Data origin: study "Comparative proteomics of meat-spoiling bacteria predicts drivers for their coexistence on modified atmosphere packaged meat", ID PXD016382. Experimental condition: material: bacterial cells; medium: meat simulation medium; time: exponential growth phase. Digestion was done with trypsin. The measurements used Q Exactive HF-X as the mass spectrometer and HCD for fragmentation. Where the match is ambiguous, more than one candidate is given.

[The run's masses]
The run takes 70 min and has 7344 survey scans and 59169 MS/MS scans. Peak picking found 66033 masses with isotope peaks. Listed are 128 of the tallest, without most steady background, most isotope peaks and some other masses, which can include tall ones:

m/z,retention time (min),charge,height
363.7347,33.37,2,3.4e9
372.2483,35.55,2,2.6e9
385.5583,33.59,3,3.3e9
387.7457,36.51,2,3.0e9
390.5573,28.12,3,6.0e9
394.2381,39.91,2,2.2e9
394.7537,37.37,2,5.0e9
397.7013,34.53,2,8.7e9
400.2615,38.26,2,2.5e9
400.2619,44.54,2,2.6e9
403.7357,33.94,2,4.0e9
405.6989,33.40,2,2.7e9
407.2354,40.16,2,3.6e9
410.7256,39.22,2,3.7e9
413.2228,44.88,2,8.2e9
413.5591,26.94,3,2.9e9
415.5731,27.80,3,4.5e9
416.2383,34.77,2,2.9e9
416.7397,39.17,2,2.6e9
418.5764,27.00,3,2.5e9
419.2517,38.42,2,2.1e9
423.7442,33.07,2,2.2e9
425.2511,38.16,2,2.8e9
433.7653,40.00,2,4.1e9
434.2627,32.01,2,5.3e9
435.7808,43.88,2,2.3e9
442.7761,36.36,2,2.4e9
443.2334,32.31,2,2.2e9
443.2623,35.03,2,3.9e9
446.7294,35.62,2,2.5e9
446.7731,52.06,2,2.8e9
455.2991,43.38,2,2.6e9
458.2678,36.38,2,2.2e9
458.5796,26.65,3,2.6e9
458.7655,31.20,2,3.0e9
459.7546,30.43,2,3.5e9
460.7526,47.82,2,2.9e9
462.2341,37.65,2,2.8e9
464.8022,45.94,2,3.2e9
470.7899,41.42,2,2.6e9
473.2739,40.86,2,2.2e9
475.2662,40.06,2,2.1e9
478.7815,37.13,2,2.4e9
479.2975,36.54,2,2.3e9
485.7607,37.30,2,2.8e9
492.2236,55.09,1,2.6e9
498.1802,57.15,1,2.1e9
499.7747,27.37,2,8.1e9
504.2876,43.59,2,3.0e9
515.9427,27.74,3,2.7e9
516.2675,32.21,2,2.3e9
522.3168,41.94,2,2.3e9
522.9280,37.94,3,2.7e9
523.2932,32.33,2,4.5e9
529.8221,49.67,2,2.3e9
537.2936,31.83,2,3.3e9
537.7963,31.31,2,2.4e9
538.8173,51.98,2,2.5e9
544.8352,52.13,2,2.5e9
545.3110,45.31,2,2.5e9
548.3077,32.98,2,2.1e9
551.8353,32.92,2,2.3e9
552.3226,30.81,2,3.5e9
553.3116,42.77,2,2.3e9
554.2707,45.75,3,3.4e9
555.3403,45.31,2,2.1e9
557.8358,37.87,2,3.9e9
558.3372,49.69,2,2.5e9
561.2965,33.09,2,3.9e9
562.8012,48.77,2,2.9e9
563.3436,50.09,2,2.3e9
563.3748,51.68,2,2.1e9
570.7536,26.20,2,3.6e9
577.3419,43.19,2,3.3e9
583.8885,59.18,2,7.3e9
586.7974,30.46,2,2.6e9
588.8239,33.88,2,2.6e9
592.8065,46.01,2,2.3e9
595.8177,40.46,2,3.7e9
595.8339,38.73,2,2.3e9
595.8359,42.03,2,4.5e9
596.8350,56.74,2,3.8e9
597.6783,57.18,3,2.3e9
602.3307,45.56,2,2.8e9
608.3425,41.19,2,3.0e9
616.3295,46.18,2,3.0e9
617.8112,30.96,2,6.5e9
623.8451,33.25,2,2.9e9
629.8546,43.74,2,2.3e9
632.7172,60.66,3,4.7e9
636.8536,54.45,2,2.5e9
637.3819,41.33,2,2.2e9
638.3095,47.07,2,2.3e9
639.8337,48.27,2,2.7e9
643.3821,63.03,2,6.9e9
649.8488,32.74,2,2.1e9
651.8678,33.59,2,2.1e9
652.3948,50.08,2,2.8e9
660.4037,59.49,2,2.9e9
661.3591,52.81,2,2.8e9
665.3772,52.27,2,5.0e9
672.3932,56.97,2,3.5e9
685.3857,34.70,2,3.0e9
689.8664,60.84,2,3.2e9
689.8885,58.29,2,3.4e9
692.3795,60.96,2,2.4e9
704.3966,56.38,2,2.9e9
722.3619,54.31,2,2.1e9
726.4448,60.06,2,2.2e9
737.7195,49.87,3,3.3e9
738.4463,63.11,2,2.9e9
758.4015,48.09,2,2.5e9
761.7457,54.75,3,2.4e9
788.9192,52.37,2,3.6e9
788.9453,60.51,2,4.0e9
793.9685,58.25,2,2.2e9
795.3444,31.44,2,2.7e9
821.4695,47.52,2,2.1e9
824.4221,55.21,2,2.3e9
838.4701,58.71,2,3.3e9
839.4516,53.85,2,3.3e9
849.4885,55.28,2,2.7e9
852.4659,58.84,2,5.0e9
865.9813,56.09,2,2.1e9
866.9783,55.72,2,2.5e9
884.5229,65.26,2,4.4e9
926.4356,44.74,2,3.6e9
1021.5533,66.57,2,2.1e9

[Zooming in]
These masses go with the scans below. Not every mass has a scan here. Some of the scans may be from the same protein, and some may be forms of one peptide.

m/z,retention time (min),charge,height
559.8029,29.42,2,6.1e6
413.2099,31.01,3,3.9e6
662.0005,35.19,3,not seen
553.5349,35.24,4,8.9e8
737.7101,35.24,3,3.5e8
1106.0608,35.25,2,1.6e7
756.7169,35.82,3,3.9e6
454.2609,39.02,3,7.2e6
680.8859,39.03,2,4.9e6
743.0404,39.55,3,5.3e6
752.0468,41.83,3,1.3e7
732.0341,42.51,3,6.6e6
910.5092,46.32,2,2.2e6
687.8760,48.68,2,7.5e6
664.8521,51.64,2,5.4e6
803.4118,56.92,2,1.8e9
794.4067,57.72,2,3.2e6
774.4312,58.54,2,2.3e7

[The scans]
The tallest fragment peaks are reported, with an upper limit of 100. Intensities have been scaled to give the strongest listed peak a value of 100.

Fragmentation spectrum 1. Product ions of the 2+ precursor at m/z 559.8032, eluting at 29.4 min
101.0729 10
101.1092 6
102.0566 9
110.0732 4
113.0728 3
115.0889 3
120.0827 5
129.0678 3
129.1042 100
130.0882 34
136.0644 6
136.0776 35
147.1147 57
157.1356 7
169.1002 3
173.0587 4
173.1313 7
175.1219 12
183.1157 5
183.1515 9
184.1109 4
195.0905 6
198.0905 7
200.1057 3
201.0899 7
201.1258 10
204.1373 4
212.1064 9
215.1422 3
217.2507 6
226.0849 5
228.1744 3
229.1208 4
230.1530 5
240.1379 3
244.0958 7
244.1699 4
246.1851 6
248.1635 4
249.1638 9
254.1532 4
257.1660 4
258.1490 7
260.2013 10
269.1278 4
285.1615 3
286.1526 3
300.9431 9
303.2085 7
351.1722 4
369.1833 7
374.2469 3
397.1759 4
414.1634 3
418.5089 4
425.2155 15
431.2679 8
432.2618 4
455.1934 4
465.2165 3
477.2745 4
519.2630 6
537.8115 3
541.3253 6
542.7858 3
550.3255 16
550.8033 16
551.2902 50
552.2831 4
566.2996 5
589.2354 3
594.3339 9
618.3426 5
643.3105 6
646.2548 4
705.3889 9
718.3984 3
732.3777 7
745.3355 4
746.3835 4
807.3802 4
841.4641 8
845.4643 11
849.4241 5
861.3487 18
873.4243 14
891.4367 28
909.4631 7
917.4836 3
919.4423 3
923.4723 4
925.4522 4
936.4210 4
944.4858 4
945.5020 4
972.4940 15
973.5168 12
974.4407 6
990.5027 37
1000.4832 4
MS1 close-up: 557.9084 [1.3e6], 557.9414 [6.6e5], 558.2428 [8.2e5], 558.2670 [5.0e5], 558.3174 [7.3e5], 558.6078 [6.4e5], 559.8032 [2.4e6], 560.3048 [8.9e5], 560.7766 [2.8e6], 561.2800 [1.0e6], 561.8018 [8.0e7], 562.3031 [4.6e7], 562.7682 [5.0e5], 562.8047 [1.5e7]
First choice: no peptide assigned

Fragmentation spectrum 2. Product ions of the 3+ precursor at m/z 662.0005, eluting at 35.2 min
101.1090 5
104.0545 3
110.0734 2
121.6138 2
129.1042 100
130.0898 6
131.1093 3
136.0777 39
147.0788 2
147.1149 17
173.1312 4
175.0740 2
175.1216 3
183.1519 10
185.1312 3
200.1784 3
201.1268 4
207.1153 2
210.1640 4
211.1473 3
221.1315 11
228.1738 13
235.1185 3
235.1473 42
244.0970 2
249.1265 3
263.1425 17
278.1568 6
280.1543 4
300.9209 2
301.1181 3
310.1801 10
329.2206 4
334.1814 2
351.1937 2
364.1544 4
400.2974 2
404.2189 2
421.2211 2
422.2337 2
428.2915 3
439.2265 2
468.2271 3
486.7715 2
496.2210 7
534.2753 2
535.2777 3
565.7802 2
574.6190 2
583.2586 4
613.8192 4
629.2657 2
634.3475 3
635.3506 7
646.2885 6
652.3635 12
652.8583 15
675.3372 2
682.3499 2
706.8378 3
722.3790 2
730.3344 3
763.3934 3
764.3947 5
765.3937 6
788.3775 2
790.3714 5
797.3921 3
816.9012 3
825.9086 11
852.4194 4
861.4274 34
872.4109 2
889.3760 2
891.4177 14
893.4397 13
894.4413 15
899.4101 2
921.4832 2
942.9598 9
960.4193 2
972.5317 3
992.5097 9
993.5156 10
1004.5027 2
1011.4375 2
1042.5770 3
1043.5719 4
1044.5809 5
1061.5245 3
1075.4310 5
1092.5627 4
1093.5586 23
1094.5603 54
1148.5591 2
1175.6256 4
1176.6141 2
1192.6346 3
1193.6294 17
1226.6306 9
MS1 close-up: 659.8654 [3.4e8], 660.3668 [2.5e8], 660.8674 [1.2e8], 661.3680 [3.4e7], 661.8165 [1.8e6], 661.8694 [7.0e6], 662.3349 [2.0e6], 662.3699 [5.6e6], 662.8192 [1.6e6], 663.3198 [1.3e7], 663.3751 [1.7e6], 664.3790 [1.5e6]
First choice: VYAGTEHPHAAQSPVEYK - 99%
Peak identities:
- 101.11: imm K
- 110.07: imm H
- 129.10: y1-H2O
- 130.09: y1-NH3
- 136.08: imm Y
- 147.08: y2-NH3²⁺
- 147.11: y1
- 235.15: a2
- 263.14: b2
- 310.18: y2
- 334.18: b3
- 439.23: y3
- 574.62: y16³⁺
- 613.82: y11²⁺
- 635.35: y5
- 682.35: y12²⁺
- 722.38: y6
- 797.39: y14²⁺
- 816.90: y15-H2O²⁺
- 825.91: y15²⁺
- 852.42: y16-H2O²⁺
- 861.43: y16²⁺
- 921.48: y8
- 942.96: y17²⁺
- 992.51: y9
- 993.52: y9 iso1
- 1226.63: y11

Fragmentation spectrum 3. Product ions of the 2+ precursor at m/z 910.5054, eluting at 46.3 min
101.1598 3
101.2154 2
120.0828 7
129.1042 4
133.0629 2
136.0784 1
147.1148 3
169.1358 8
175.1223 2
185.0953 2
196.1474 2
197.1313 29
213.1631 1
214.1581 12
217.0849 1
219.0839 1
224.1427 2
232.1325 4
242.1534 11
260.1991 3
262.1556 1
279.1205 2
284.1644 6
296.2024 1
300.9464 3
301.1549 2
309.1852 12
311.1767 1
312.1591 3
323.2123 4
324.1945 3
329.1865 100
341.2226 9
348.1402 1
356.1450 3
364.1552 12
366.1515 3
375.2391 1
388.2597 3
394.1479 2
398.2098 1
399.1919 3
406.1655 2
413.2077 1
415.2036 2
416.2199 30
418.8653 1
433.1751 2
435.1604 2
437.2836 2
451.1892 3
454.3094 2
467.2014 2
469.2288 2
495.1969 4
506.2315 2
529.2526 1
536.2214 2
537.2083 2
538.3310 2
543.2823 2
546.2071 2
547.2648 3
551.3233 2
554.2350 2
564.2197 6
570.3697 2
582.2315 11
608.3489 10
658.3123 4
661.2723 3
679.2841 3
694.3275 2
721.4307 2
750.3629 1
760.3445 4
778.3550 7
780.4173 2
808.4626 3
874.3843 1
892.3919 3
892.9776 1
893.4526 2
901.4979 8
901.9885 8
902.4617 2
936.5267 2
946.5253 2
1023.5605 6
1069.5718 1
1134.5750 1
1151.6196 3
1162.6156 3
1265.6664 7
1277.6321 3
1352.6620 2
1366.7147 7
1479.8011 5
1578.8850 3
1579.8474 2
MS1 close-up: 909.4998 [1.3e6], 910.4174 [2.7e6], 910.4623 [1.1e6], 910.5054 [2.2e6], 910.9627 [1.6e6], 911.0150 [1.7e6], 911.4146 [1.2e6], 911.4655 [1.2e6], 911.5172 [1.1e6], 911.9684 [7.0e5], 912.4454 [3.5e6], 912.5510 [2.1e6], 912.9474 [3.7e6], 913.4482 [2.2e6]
First choice: QIVLTNQSQSIGYQIK - 90%
Peak identities:
- 129.10: y1-H2O
- 136.08: imm Y
- 147.11: y1
- 214.16: a2
- 224.14: b2-H2O
- 242.15: b2
- 260.20: y2
- 311.18: int(LTN-H2O)
- 323.21: b3-H2O
- 324.19: b3-NH3
- 329.19: int(LTN)
- 341.22: b3
- 388.26: y3
- 416.22: int(SQSI)
- 437.28: b4-NH3
- 454.31: b4
- 538.33: b5-NH3
- 551.32: y4
- 608.35: y5
- 721.43: y6
- 808.46: y7
- 901.50: parent-H2O²⁺
- 936.53: y8
- 1023.56: y9
- 1151.62: y10
- 1265.67: y11
- 1366.71: y12
- 1479.80: y13
Likely interfering peptide: KGDELDSEEELTVLSR, 2+, precursor 910.46. Ions: y1 175.12, y2 262.16, b3 301.15, y3 375.24, b5 543.28, b6 658.31, b8 874.38, y10 1162.62, y11 1277.63

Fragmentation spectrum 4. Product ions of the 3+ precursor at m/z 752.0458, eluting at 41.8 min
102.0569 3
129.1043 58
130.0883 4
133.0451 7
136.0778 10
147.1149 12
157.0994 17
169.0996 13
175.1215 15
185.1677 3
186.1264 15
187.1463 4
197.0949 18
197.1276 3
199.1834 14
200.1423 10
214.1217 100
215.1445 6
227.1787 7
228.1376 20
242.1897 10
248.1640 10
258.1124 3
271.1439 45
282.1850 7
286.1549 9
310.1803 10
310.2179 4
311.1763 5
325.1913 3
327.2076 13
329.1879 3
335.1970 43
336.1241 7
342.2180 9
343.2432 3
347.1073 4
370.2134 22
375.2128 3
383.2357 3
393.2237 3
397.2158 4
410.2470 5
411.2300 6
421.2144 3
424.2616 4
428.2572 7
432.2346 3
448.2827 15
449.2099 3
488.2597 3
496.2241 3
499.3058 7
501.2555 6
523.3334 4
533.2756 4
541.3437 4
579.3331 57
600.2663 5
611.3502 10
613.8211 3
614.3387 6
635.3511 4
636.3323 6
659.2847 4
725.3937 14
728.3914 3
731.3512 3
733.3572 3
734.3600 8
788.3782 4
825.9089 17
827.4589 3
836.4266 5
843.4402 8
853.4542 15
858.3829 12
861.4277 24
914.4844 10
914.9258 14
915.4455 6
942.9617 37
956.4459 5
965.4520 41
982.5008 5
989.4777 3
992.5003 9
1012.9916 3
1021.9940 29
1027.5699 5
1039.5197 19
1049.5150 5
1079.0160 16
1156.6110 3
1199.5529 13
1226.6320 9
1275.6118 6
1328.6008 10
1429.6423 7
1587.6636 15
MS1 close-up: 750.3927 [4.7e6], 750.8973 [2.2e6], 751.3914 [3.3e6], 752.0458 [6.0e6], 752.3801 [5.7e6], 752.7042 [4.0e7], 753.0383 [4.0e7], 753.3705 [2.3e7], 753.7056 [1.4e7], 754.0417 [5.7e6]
Relative to scan 2, the neutral mass is about 270.14 Da heavier. Shared peaks include that scan's y1, y2, y5, y11, y11²⁺, y15²⁺, y16²⁺ and y17²⁺. Moved by the same mass: that scan's b2 to 533.28 (b4 here).
First choice: (+43.01)-LNVYAGTEHPHAAQSPVEYK - 85%
Peak identities:
- 102.06: imm E
- 129.10: a1
- 130.09: y1-NH3
- 136.08: imm Y
- 147.11: y1
- 157.10: b1
- 271.14: b2
- 310.18: y2
- 342.22: a3
- 370.21: b3
- 421.21: y3-H2O
- 533.28: b4
- 613.82: y11²⁺
- 635.35: y5
- 825.91: y15²⁺
- 861.43: y16²⁺
- 942.96: y17²⁺
- 1049.52: y19²⁺
- 1226.63: y11

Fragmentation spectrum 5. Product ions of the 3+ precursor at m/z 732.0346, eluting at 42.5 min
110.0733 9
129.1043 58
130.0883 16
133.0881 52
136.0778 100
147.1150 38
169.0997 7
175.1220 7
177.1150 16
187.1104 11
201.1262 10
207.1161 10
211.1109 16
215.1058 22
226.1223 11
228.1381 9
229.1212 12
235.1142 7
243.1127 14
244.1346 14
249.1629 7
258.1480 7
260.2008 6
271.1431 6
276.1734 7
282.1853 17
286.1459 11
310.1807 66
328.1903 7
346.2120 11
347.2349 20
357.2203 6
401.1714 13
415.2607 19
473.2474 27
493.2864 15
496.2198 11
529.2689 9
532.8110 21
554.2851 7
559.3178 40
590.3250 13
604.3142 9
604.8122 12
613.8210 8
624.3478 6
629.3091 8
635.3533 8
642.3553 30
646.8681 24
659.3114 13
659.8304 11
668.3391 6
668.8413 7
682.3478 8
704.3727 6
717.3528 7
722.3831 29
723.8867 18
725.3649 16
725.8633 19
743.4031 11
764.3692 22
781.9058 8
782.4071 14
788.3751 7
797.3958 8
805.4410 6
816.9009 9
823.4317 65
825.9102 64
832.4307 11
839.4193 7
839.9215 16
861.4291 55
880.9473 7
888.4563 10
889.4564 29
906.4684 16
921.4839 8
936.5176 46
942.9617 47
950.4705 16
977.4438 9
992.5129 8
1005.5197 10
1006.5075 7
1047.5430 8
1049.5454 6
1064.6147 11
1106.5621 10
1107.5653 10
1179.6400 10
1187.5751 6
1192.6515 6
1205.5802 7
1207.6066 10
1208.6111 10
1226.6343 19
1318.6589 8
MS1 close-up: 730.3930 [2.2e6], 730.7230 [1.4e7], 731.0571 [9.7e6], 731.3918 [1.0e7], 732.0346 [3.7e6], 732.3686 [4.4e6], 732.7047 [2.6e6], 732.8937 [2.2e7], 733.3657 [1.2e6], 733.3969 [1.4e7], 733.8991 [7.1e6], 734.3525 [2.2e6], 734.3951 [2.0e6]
Against scan 4, this peptide measures about 60.03 Da lighter. Recurring here: that scan's y1, y5, y11, y11²⁺, y15²⁺ and y16²⁺. Shifted by that mass: that scan's b2 to 211.11, b3 to 310.18, b4 to 473.25.
First choice: LN(-17.03)VYAGTEHPHAAQSPVEYK - 65%
Peak identities:
- 110.07: imm H
- 129.10: y1-H2O
- 130.09: y1-NH3
- 136.08: imm Y
- 147.12: y1
- 211.11: b2
- 271.14: int(AAQ)
- 282.19: a3
- 310.18: b3
- 473.25: b4
- 604.81: y11-H2O²⁺
- 613.82: y11²⁺
- 635.35: y5
- 682.35: y12²⁺
- 704.37: y6-H2O
- 722.38: y6
- 797.40: y14²⁺
- 816.90: y15-H2O²⁺
- 825.91: y15²⁺
- 832.43: y7-H2O
- 861.43: y16²⁺
- 921.48: y8
- 942.96: b18²⁺
- 992.51: y9
- 1226.63: y11

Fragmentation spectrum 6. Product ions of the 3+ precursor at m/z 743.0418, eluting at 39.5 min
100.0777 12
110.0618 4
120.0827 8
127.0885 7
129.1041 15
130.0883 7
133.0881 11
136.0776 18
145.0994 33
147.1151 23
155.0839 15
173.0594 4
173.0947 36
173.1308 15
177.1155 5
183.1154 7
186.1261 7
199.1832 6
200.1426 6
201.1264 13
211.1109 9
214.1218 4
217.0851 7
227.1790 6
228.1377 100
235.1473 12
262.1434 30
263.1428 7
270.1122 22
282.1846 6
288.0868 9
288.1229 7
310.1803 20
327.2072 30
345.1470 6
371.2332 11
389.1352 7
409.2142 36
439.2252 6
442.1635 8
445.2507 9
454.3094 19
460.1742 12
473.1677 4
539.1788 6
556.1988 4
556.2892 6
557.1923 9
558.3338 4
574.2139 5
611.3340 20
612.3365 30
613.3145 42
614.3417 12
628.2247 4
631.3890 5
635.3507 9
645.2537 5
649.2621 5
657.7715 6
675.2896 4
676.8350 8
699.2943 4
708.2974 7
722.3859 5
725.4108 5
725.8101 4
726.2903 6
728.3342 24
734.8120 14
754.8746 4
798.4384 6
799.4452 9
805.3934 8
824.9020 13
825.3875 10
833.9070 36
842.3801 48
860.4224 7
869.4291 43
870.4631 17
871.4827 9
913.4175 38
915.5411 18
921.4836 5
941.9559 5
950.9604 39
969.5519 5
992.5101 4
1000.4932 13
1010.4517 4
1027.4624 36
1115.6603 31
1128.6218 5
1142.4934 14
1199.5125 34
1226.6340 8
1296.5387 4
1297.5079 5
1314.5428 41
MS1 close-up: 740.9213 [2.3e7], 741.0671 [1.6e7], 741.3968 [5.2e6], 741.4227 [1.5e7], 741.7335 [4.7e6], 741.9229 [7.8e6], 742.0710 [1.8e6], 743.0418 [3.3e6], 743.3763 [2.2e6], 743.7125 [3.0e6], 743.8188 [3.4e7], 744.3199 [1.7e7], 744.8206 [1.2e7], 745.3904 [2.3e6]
Against scan 4, this peptide measures about 27.01 Da lighter. Recurring here: scan 4's y1, y2, y5 and y11.
First choice: LNVYAGTEH(+15.99)PHAAQSPVEYK - 70%
Peak identities:
- 129.10: y1-H2O
- 130.09: y1-NH3
- 136.08: imm Y
- 147.12: y1
- 200.14: a2
- 211.11: b2-NH3
- 228.14: b2
- 270.11: int(GTE-H2O)
- 288.12: int(GTE)
- 310.18: y2
- 327.21: b3
- 439.23: y3
- 556.29: y10-H2O²⁺
- 635.35: y5
- 722.39: y6
- 754.87: y13²⁺
- 805.39: y14²⁺
- 824.90: y15-H2O²⁺
- 825.39: y15-NH3²⁺
- 833.91: y15²⁺
- 860.42: y16-H2O²⁺
- 869.43: y16²⁺
- 921.48: y8
- 941.96: y17-H2O²⁺
- 950.96: y17²⁺
- 992.51: y9
- 1000.49: y18²⁺
- 1226.63: y11

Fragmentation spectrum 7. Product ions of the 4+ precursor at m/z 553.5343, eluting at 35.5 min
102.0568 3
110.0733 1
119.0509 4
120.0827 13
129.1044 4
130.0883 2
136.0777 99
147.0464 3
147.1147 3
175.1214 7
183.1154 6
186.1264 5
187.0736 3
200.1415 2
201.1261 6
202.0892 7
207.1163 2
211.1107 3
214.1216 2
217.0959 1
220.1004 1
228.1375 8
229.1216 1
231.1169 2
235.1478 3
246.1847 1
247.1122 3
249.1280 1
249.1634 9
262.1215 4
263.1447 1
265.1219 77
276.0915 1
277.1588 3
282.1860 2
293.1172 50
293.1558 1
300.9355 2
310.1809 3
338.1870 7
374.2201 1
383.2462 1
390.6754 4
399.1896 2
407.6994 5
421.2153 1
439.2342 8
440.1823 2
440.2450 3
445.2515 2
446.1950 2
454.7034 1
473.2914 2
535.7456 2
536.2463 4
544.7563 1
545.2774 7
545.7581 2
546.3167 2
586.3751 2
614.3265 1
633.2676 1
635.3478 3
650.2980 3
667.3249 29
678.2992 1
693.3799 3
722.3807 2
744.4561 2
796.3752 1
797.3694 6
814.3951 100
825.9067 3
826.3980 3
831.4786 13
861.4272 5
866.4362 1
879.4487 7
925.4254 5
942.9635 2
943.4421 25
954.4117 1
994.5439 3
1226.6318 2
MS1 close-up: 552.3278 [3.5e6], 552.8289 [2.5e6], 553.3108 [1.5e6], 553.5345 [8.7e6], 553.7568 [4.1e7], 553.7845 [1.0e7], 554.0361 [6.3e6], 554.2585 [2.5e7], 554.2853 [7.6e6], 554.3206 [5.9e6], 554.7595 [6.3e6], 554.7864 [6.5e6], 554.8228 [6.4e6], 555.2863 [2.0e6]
Compared with scan 4, the neutral mass is about 43.01 Da lighter. Recurring here: that scan's y1, y2, y5, y11, y15²⁺, y16²⁺ and y17²⁺. Shifted by that mass: scan 4's b2 to 228.14.
First choice: LNVYAGTEHPHAAQSPVEYK - 90%
Peak identities:
- 102.06: imm E
- 110.07: imm H
- 129.10: y1-H2O
- 130.09: y1-NH3
- 136.08: imm Y
- 147.11: y1
- 200.14: a2
- 211.11: b2-NH3
- 228.14: b2
- 293.16: y2-NH3
- 310.18: y2
- 421.22: y3-H2O
- 635.35: y5
- 722.38: y6
- 825.91: y15²⁺
- 861.43: y16²⁺
- 942.96: y17²⁺
- 1226.63: y11
Likely interfering peptide: IYSGTIVAQR, 2+, precursor 554.32. Ions: y1 175.12, b2 277.16, y3 374.22, y4 473.29, y5 586.38, y8 831.48, y9 994.54

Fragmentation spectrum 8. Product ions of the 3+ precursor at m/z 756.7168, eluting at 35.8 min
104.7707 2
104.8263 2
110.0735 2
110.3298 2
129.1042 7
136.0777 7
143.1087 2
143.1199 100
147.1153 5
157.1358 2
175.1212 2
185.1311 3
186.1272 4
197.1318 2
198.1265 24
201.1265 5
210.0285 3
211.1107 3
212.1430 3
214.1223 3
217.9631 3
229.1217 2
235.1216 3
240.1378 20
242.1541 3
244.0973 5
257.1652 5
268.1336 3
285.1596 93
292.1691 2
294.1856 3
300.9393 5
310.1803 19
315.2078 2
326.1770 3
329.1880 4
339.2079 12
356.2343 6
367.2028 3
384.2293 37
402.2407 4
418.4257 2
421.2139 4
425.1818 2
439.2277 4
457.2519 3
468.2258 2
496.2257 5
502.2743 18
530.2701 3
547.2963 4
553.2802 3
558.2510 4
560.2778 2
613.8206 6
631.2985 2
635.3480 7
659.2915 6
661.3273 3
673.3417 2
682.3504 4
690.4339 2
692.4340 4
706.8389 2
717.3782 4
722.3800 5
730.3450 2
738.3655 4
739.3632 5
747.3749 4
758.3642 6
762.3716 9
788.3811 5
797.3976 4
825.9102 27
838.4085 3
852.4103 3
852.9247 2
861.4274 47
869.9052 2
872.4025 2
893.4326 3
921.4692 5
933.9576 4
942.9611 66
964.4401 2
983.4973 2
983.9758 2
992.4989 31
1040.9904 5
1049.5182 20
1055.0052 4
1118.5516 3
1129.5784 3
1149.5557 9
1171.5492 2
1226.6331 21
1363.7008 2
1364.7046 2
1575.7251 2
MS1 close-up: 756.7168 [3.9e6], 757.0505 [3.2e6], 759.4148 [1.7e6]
Compared with scan 7, this peptide measures about 57.02 Da heavier. Shared peaks include that scan's y1, y2, y5, y6, y11, y15²⁺, y16²⁺ and y17²⁺. Moved by the same mass: that scan's b2 to 285.16.
First choice: (+57.02)-LNVYAGTEHPHAAQSPVEYK - 75%
Peak identities:
- 110.07: imm H
- 129.10: y1-H2O
- 136.08: imm Y
- 143.12: a1
- 147.12: y1
- 186.13: int(NV-CO)
- 197.13: int(PV)
- 201.13: int(VE-CO)
- 211.11: y3-H2O²⁺
- 214.12: int(NV)
- 229.12: int(VE)
- 235.12: int(HP)
- 257.17: a2
- 268.13: b2-NH3
- 285.16: b2
- 292.17: y2-H2O
- 310.18: y2
- 326.18: int(PVE)
- 356.23: a3
- 367.20: b3-NH3
- 384.23: b3
- 421.21: y3-H2O
- 425.18: int(GTEH)
- 439.23: y3
- 530.27: b4-NH3
- 547.30: b4
- 613.82: y11²⁺
- 635.35: y5
- 673.34: y12-H2O²⁺
- 682.35: y12²⁺
- 722.38: y6
- 738.37: y13-NH3²⁺
- 797.40: y14²⁺
- 825.91: y15²⁺
- 861.43: y16²⁺
- 933.96: y17-H2O²⁺
- 942.96: y17²⁺
- 983.50: y18-H2O²⁺
- 983.98: y18-NH3²⁺
- 1049.52: y19²⁺
- 1129.58: y10
- 1226.63: y11
- 1363.70: y12
- 1364.70: y12 iso1

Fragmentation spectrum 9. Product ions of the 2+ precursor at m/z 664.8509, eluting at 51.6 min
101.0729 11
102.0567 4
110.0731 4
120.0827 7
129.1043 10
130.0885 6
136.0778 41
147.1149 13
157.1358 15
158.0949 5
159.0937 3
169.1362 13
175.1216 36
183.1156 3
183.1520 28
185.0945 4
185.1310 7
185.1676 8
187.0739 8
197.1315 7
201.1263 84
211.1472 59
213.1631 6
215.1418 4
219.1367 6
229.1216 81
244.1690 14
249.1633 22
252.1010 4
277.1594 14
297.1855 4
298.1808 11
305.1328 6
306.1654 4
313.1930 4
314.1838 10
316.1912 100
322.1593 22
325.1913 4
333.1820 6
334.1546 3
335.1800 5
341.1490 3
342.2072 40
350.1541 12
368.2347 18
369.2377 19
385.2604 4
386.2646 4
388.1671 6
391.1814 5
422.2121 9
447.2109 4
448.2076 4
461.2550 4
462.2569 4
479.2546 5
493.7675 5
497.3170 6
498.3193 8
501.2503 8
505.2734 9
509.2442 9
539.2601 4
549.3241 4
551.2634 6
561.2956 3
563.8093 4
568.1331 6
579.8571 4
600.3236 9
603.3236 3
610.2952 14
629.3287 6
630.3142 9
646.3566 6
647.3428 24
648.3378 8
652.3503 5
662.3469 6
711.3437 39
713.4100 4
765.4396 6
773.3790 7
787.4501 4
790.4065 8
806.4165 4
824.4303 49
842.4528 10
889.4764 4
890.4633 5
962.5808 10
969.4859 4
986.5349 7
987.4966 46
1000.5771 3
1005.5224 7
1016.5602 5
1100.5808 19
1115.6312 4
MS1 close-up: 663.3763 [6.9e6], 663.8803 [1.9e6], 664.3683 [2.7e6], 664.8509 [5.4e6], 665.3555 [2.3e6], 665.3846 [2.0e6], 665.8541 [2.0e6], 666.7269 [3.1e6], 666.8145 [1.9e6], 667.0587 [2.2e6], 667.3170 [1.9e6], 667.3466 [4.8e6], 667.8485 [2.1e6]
First choice: DILYLTTSSGMK - 99%
Peak identities:
- 129.10: y1-H2O
- 130.09: y1-NH3
- 136.08: imm Y
- 147.11: y1
- 201.13: a2
- 229.12: b2
- 298.18: int(LTT-H2O)
- 316.19: int(LTT)
- 335.18: y3
- 342.21: b3
- 422.21: y4
- 479.25: int(YLTT)
- 505.27: b4
- 509.24: y5
- 610.30: y6
- 711.34: y7
- 806.42: y8-H2O
- 824.43: y8
- 889.48: b8-H2O
- 969.49: y9-H2O
- 987.50: y9
- 1100.58: y10

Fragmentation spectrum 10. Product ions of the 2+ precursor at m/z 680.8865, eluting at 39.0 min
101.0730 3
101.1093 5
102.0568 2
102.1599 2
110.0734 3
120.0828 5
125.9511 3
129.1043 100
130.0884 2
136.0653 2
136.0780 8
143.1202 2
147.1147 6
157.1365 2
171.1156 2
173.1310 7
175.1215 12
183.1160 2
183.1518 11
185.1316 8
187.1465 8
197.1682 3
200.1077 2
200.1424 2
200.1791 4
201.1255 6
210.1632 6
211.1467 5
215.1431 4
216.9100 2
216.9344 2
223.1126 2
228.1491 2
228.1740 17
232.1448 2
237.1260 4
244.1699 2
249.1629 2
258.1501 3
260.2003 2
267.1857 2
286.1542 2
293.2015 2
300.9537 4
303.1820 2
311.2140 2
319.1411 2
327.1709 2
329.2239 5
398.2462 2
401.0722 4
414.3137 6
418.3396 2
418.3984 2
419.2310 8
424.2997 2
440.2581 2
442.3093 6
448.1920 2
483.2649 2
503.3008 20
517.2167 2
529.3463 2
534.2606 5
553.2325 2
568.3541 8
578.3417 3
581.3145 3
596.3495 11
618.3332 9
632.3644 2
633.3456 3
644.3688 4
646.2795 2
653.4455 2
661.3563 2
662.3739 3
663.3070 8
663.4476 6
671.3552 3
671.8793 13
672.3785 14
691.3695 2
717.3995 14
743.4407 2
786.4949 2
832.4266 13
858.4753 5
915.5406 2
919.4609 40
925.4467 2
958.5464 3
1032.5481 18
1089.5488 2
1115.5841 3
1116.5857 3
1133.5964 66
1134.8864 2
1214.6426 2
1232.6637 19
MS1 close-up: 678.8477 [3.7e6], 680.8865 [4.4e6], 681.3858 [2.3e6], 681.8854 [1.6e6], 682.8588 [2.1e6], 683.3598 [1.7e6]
First choice: KVTLSDVDSLQR - 99%
Peak identities:
- 101.07: imm Q
- 101.11: a1
- 173.13: int(VT-CO)
- 175.12: y1
- 183.12: int(VT-H2O)
- 187.15: int(TL-CO)
- 200.18: a2
- 201.13: int(VT)
- 210.16: b2-H2O
- 211.15: b2-NH3
- 215.14: int(TL)
- 228.17: b2
- 286.15: y2-NH3
- 303.18: y2
- 311.21: b3-H2O
- 329.22: b3
- 414.31: a4
- 424.30: b4-H2O
- 442.31: b4
- 503.30: y4
- 529.35: b5
- 618.33: y5
- 644.37: b6
- 671.88: parent-H2O²⁺
- 672.38: parent-NH3²⁺
- 717.40: y6
- 743.44: b7
- 832.43: y7
- 858.48: b8
- 919.46: y8
- 1032.55: y9
- 1115.58: y10-H2O
- 1116.59: y10-H2O iso1
- 1133.60: y10
- 1232.66: y11

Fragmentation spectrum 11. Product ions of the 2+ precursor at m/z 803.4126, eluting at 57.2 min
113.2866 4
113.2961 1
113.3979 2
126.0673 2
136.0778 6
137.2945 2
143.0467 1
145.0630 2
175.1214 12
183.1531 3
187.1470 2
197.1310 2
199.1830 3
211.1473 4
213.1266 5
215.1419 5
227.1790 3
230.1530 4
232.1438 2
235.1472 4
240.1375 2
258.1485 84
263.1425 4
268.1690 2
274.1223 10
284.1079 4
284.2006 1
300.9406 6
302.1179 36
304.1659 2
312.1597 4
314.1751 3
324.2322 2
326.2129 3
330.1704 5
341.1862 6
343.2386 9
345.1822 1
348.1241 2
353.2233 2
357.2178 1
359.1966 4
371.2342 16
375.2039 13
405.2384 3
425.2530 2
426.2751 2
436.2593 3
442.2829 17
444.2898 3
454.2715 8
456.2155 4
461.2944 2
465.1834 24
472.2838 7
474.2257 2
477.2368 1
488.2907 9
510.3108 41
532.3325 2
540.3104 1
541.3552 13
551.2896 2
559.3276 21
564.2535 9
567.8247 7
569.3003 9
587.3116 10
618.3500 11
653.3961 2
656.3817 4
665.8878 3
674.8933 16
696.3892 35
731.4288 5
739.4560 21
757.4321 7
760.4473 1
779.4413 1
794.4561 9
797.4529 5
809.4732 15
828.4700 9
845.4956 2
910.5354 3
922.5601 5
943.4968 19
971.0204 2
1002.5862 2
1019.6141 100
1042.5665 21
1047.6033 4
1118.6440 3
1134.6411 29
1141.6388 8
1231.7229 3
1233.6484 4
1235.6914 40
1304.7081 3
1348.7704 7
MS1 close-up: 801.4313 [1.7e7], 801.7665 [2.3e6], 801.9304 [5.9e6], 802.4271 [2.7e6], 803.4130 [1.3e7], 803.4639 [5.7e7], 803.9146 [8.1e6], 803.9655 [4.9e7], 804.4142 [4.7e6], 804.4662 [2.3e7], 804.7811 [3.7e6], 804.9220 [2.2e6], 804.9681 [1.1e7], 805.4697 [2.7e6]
First choice: DWYVVDATDVPLGR - 99%
Peak identities:
- 136.08: imm Y
- 175.12: y1
- 232.14: y2
- 268.17: int(PLG)
- 274.12: a2
- 284.11: b2-H2O
- 302.12: b2
- 312.16: int(DVP)
- 314.18: int(VVD)
- 425.25: y4-NH3
- 442.28: y4
- 465.18: b3
- 541.36: y5
- 564.25: b4
- 656.38: y6
- 757.43: y7
- 828.47: y8
- 943.50: y9
- 1042.57: y10
- 1141.64: y11
- 1304.71: y12

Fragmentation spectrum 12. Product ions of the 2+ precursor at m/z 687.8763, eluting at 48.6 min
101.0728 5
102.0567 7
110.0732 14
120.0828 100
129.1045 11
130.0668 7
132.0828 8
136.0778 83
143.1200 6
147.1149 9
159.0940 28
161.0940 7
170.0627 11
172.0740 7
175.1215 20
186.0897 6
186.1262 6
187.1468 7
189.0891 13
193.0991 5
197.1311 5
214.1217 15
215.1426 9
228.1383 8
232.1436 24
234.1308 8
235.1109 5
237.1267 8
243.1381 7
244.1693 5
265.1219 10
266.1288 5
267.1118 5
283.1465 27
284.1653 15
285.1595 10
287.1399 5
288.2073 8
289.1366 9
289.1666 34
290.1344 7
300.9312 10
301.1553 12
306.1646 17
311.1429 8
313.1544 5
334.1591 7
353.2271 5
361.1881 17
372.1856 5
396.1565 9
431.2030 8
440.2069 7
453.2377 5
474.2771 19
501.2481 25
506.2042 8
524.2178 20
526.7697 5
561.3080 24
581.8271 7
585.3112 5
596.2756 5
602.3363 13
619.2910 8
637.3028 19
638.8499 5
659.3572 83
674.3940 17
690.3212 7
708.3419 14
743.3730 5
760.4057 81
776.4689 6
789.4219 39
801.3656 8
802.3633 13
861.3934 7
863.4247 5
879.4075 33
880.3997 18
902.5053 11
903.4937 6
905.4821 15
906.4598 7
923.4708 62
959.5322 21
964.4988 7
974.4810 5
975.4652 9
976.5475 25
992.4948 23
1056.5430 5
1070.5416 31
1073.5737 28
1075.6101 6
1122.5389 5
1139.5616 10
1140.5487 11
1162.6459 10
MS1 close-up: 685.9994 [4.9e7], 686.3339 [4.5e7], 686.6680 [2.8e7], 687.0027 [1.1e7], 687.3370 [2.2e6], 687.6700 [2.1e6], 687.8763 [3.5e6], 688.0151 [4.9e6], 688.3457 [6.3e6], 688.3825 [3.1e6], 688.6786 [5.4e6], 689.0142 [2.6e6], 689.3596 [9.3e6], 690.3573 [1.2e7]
First choice: STINGIDIGSEIR - 90%
Peak identities:
- 102.06: imm E
- 161.09: a2
- 175.12: y1
- 189.09: b2
- 284.17: b3-H2O
- 288.21: y2
- 561.31: y5
- 674.39: y6
- 789.42: y7
- 902.51: y8
- 959.53: y9
- 1056.54: y10-NH3
- 1073.57: y10
Likely interfering peptide: EEHQIANGLFYTGQLEGR, 3+, precursor 688.02. Ions: y2 232.14, y3 361.19, b3 396.16, y4 474.28, b4 524.22, y5 602.34, b5 637.30, y6 659.36, b6 708.34, y7 760.41, b8 879.41, y8 923.47, b9 992.49, y9 1070.54, b10 1139.56

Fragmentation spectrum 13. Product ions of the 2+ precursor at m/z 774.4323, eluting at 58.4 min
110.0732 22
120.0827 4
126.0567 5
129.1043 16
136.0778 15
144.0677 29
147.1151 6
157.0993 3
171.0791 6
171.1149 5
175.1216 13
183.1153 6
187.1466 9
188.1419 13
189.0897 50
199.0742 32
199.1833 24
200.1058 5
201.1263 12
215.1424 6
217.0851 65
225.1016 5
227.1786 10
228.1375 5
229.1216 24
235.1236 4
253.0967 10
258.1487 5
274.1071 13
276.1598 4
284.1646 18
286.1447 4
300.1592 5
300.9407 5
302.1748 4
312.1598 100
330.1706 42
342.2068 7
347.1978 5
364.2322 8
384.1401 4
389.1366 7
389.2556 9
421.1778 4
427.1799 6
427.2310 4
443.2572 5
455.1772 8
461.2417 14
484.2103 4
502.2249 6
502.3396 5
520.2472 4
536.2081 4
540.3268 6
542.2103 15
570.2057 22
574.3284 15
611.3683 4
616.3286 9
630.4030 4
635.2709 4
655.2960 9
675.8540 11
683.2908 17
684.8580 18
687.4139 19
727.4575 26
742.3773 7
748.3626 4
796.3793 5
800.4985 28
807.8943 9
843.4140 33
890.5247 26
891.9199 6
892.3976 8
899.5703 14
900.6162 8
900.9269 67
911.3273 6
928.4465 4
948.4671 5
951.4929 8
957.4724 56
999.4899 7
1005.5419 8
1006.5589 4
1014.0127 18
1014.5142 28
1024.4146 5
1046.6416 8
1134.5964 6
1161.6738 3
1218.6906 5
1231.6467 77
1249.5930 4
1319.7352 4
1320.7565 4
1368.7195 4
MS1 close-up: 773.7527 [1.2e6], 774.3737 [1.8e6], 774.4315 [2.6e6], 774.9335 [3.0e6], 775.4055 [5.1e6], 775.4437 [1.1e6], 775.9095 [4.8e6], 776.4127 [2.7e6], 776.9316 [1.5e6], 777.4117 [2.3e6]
First choice: IDTGDFVIIINAEK - 99%
Peak identities:
- 120.08: imm F
- 129.10: y1-H2O
- 147.12: y1
- 201.13: a2
- 229.12: b2
- 258.15: y2-H2O
- 274.11: int(DTG)
- 276.16: y2
- 302.17: a3
- 312.16: b3-H2O
- 330.17: b3
- 347.20: y3
- 389.14: int(DTGD)
- 421.18: int(TGDF)
- 461.24: y4
- 484.21: b5-H2O
- 502.22: b5
- 574.33: y5
- 687.41: y6
- 748.36: b7
- 800.50: y7
- 899.57: y8
- 1046.64: y9
- 1161.67: y10
- 1218.69: y11
- 1319.74: y12

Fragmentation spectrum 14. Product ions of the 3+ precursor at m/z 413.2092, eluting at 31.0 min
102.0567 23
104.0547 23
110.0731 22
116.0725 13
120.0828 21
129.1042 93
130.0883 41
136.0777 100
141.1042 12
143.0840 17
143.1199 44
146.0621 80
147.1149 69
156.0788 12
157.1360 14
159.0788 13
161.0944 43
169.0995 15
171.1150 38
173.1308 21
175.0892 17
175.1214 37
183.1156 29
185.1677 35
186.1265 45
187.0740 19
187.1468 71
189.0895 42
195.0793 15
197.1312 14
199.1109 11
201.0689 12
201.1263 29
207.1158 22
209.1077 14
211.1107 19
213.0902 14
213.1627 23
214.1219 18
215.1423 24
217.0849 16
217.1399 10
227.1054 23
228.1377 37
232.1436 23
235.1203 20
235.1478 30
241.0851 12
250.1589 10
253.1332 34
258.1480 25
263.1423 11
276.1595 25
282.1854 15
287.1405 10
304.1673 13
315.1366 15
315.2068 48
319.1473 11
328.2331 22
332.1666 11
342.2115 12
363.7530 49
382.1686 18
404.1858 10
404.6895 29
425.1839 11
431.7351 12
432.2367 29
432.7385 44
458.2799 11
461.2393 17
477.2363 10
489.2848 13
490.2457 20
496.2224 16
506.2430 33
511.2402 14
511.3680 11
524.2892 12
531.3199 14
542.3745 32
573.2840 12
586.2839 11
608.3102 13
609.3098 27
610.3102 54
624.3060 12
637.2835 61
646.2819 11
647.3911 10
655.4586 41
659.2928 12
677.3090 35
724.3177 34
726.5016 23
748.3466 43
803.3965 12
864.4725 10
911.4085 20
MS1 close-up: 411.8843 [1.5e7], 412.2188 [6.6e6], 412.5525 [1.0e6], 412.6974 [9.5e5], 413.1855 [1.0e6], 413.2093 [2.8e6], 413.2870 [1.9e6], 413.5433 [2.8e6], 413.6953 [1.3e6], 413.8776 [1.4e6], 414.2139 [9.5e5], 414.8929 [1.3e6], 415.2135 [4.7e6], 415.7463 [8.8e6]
First choice: LNVYAGTEHPH - 85%
Peak identities:
- 102.06: imm E
- 110.07: imm H
- 136.08: imm Y
- 156.08: y1
- 211.11: b2-NH3
- 228.14: b2
- 235.12: y2-H2O
- 253.13: y2
- 659.29: y6-H2O
- 677.31: y6
- 748.35: y7
- 911.41: y8

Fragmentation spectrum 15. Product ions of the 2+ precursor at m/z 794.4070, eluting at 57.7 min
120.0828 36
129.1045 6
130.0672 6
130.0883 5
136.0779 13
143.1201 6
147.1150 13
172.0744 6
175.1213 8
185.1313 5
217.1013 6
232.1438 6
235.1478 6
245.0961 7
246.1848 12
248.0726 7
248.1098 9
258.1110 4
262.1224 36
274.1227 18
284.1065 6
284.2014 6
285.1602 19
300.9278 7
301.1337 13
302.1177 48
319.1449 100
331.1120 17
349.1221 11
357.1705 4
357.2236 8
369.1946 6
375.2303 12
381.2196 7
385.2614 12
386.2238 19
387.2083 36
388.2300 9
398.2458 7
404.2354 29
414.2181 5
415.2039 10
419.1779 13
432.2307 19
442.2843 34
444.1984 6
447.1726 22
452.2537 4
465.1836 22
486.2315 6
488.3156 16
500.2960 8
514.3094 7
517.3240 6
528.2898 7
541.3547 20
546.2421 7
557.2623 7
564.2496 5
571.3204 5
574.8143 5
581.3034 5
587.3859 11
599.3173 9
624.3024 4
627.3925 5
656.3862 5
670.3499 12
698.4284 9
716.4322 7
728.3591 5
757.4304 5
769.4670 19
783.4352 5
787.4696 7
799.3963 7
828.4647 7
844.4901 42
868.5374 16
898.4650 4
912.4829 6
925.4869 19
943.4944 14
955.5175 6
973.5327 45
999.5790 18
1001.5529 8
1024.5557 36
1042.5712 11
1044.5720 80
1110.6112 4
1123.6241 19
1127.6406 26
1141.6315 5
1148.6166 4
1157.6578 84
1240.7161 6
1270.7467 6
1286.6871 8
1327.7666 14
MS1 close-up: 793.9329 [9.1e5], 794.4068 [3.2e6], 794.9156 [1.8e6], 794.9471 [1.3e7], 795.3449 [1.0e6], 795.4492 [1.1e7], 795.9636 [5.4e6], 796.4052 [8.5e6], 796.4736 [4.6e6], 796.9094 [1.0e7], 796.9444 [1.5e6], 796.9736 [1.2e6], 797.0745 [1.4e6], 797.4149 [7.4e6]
First choice: no reliable match

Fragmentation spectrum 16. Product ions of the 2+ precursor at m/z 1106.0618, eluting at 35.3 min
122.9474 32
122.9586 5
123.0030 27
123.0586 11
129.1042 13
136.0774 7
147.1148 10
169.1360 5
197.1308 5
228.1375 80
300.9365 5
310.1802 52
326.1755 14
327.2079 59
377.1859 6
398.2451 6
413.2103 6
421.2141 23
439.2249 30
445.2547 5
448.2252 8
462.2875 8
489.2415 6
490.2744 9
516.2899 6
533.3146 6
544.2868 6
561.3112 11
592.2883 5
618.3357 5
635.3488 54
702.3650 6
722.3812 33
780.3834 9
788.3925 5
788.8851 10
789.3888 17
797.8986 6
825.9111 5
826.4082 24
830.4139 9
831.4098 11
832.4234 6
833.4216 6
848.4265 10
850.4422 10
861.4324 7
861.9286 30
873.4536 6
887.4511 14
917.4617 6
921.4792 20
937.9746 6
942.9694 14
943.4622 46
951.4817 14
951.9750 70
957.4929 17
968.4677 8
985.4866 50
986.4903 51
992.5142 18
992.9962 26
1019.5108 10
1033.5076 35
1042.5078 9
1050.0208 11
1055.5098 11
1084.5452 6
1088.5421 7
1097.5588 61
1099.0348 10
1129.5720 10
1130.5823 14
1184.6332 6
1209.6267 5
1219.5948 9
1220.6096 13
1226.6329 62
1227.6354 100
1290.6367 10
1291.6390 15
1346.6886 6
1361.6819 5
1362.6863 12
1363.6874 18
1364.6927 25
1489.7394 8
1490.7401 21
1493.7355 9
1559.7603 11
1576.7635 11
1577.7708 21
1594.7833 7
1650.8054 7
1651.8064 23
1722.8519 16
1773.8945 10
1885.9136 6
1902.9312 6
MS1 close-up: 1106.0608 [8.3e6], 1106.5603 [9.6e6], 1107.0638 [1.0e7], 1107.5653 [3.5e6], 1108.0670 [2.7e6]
Same neutral mass as scan 7, at another charge and at about the same time. Recurring here: that scan's y1, y2, y5, y6, y11, y15²⁺, y16²⁺ and y17²⁺.
First choice: LNVYAGTEHPHAAQSPVEYK - 99%
Peak identities:
- 129.10: y1-H2O
- 136.08: imm Y
- 147.11: y1
- 228.14: b2
- 310.18: y2
- 326.18: int(PVE)
- 327.21: b3
- 377.19: int(NVY)
- 413.21: int(SPVE)
- 421.21: y3-H2O
- 439.22: y3
- 448.23: int(NVYA)
- 489.24: int(PVEY)
- 490.27: b4
- 533.31: a5
- 544.29: b5-NH3
- 561.31: b5
- 592.29: int(PHAAQS)
- 618.34: b6
- 635.35: y5
- 702.37: b7-NH3
- 722.38: y6
- 780.38: b15-NH3²⁺
- 788.39: y14-H2O²⁺
- 788.89: b15²⁺
- 789.39: b15²⁺ iso1
- 825.91: y15²⁺
- 830.41: b8-H2O
- 831.41: b8-NH3
- 832.42: y7-H2O
- 833.42: y7-NH3
- 848.43: b8
- 850.44: y7
- 861.43: y16²⁺
- 921.48: y8
- 942.97: y17²⁺
- 951.48: b18²⁺
- 957.49: a9
- 968.47: b9-NH3
- 985.49: b9
- 986.49: b9 iso1
- 992.51: y9
- 1097.56: parent-NH3²⁺
- 1129.57: y10
- 1219.59: b11
- 1226.63: y11
- 1290.64: b12
- 1291.64: b12 iso1
- 1361.68: b13
- 1363.69: y12
- 1364.69: y12 iso1
- 1489.74: b14
- 1559.76: b15-NH3
- 1576.76: b15
- 1577.77: b15 iso1
- 1650.81: y15

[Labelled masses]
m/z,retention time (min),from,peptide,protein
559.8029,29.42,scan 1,not assigned,-
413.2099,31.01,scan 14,LNVYAGTEHPH,rplM
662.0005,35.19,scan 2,VYAGTEHPHAAQSPVEYK,rplM
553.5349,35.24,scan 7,LNVYAGTEHPHAAQSPVEYK,rplM
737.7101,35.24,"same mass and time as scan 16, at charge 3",LNVYAGTEHPHAAQSPVEYK,rplM
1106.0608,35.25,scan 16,LNVYAGTEHPHAAQSPVEYK,rplM
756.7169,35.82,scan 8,(+57.02)-LNVYAGTEHPHAAQSPVEYK (uncertain),"rplM, if the peptide is right"
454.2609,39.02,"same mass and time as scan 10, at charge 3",KVTLSDVDSLQR,N-acetyltransferase (A0A1D2LWG5)
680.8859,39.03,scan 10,KVTLSDVDSLQR,N-acetyltransferase (A0A1D2LWG5)
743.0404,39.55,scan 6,LNVYAGTEH(+15.99)PHAAQSPVEYK (uncertain),"rplM, if the peptide is right"
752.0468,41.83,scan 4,(+43.01)-LNVYAGTEHPHAAQSPVEYK,rplM
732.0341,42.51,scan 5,LN(-17.03)VYAGTEHPHAAQSPVEYK (uncertain),"rplM, if the peptide is right"
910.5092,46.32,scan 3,QIVLTNQSQSIGYQIK,DNA-binding response regulator (A0A1D2KXN5)
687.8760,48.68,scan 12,STINGIDIGSEIR,DNA-binding response regulator (A0A1D2KXN5)
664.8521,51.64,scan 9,DILYLTTSSGMK,DNA-binding response regulator (A0A1D2KXN5)
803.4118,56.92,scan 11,DWYVVDATDVPLGR,rplM
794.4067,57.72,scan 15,not assigned,-
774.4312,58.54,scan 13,IDTGDFVIIINAEK,rplM

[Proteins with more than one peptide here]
- Scans 2, 4, 7, 11, 13, 14 and 16: 5 peptides of Large ribosomal subunit protein uL13 (rplM, A0A1D2KUI6). These scans cover residues 15-28, 49-62 and 123-142 of its 145 residues. Scans 5, 6 and 8 may belong here too.
- Scans 3, 9 and 12: 3 peptides of DNA-binding response regulator (CNY62_09160, A0A1D2KXN5). These scans cover residues 62-74 and 139-166 of its 248 residues.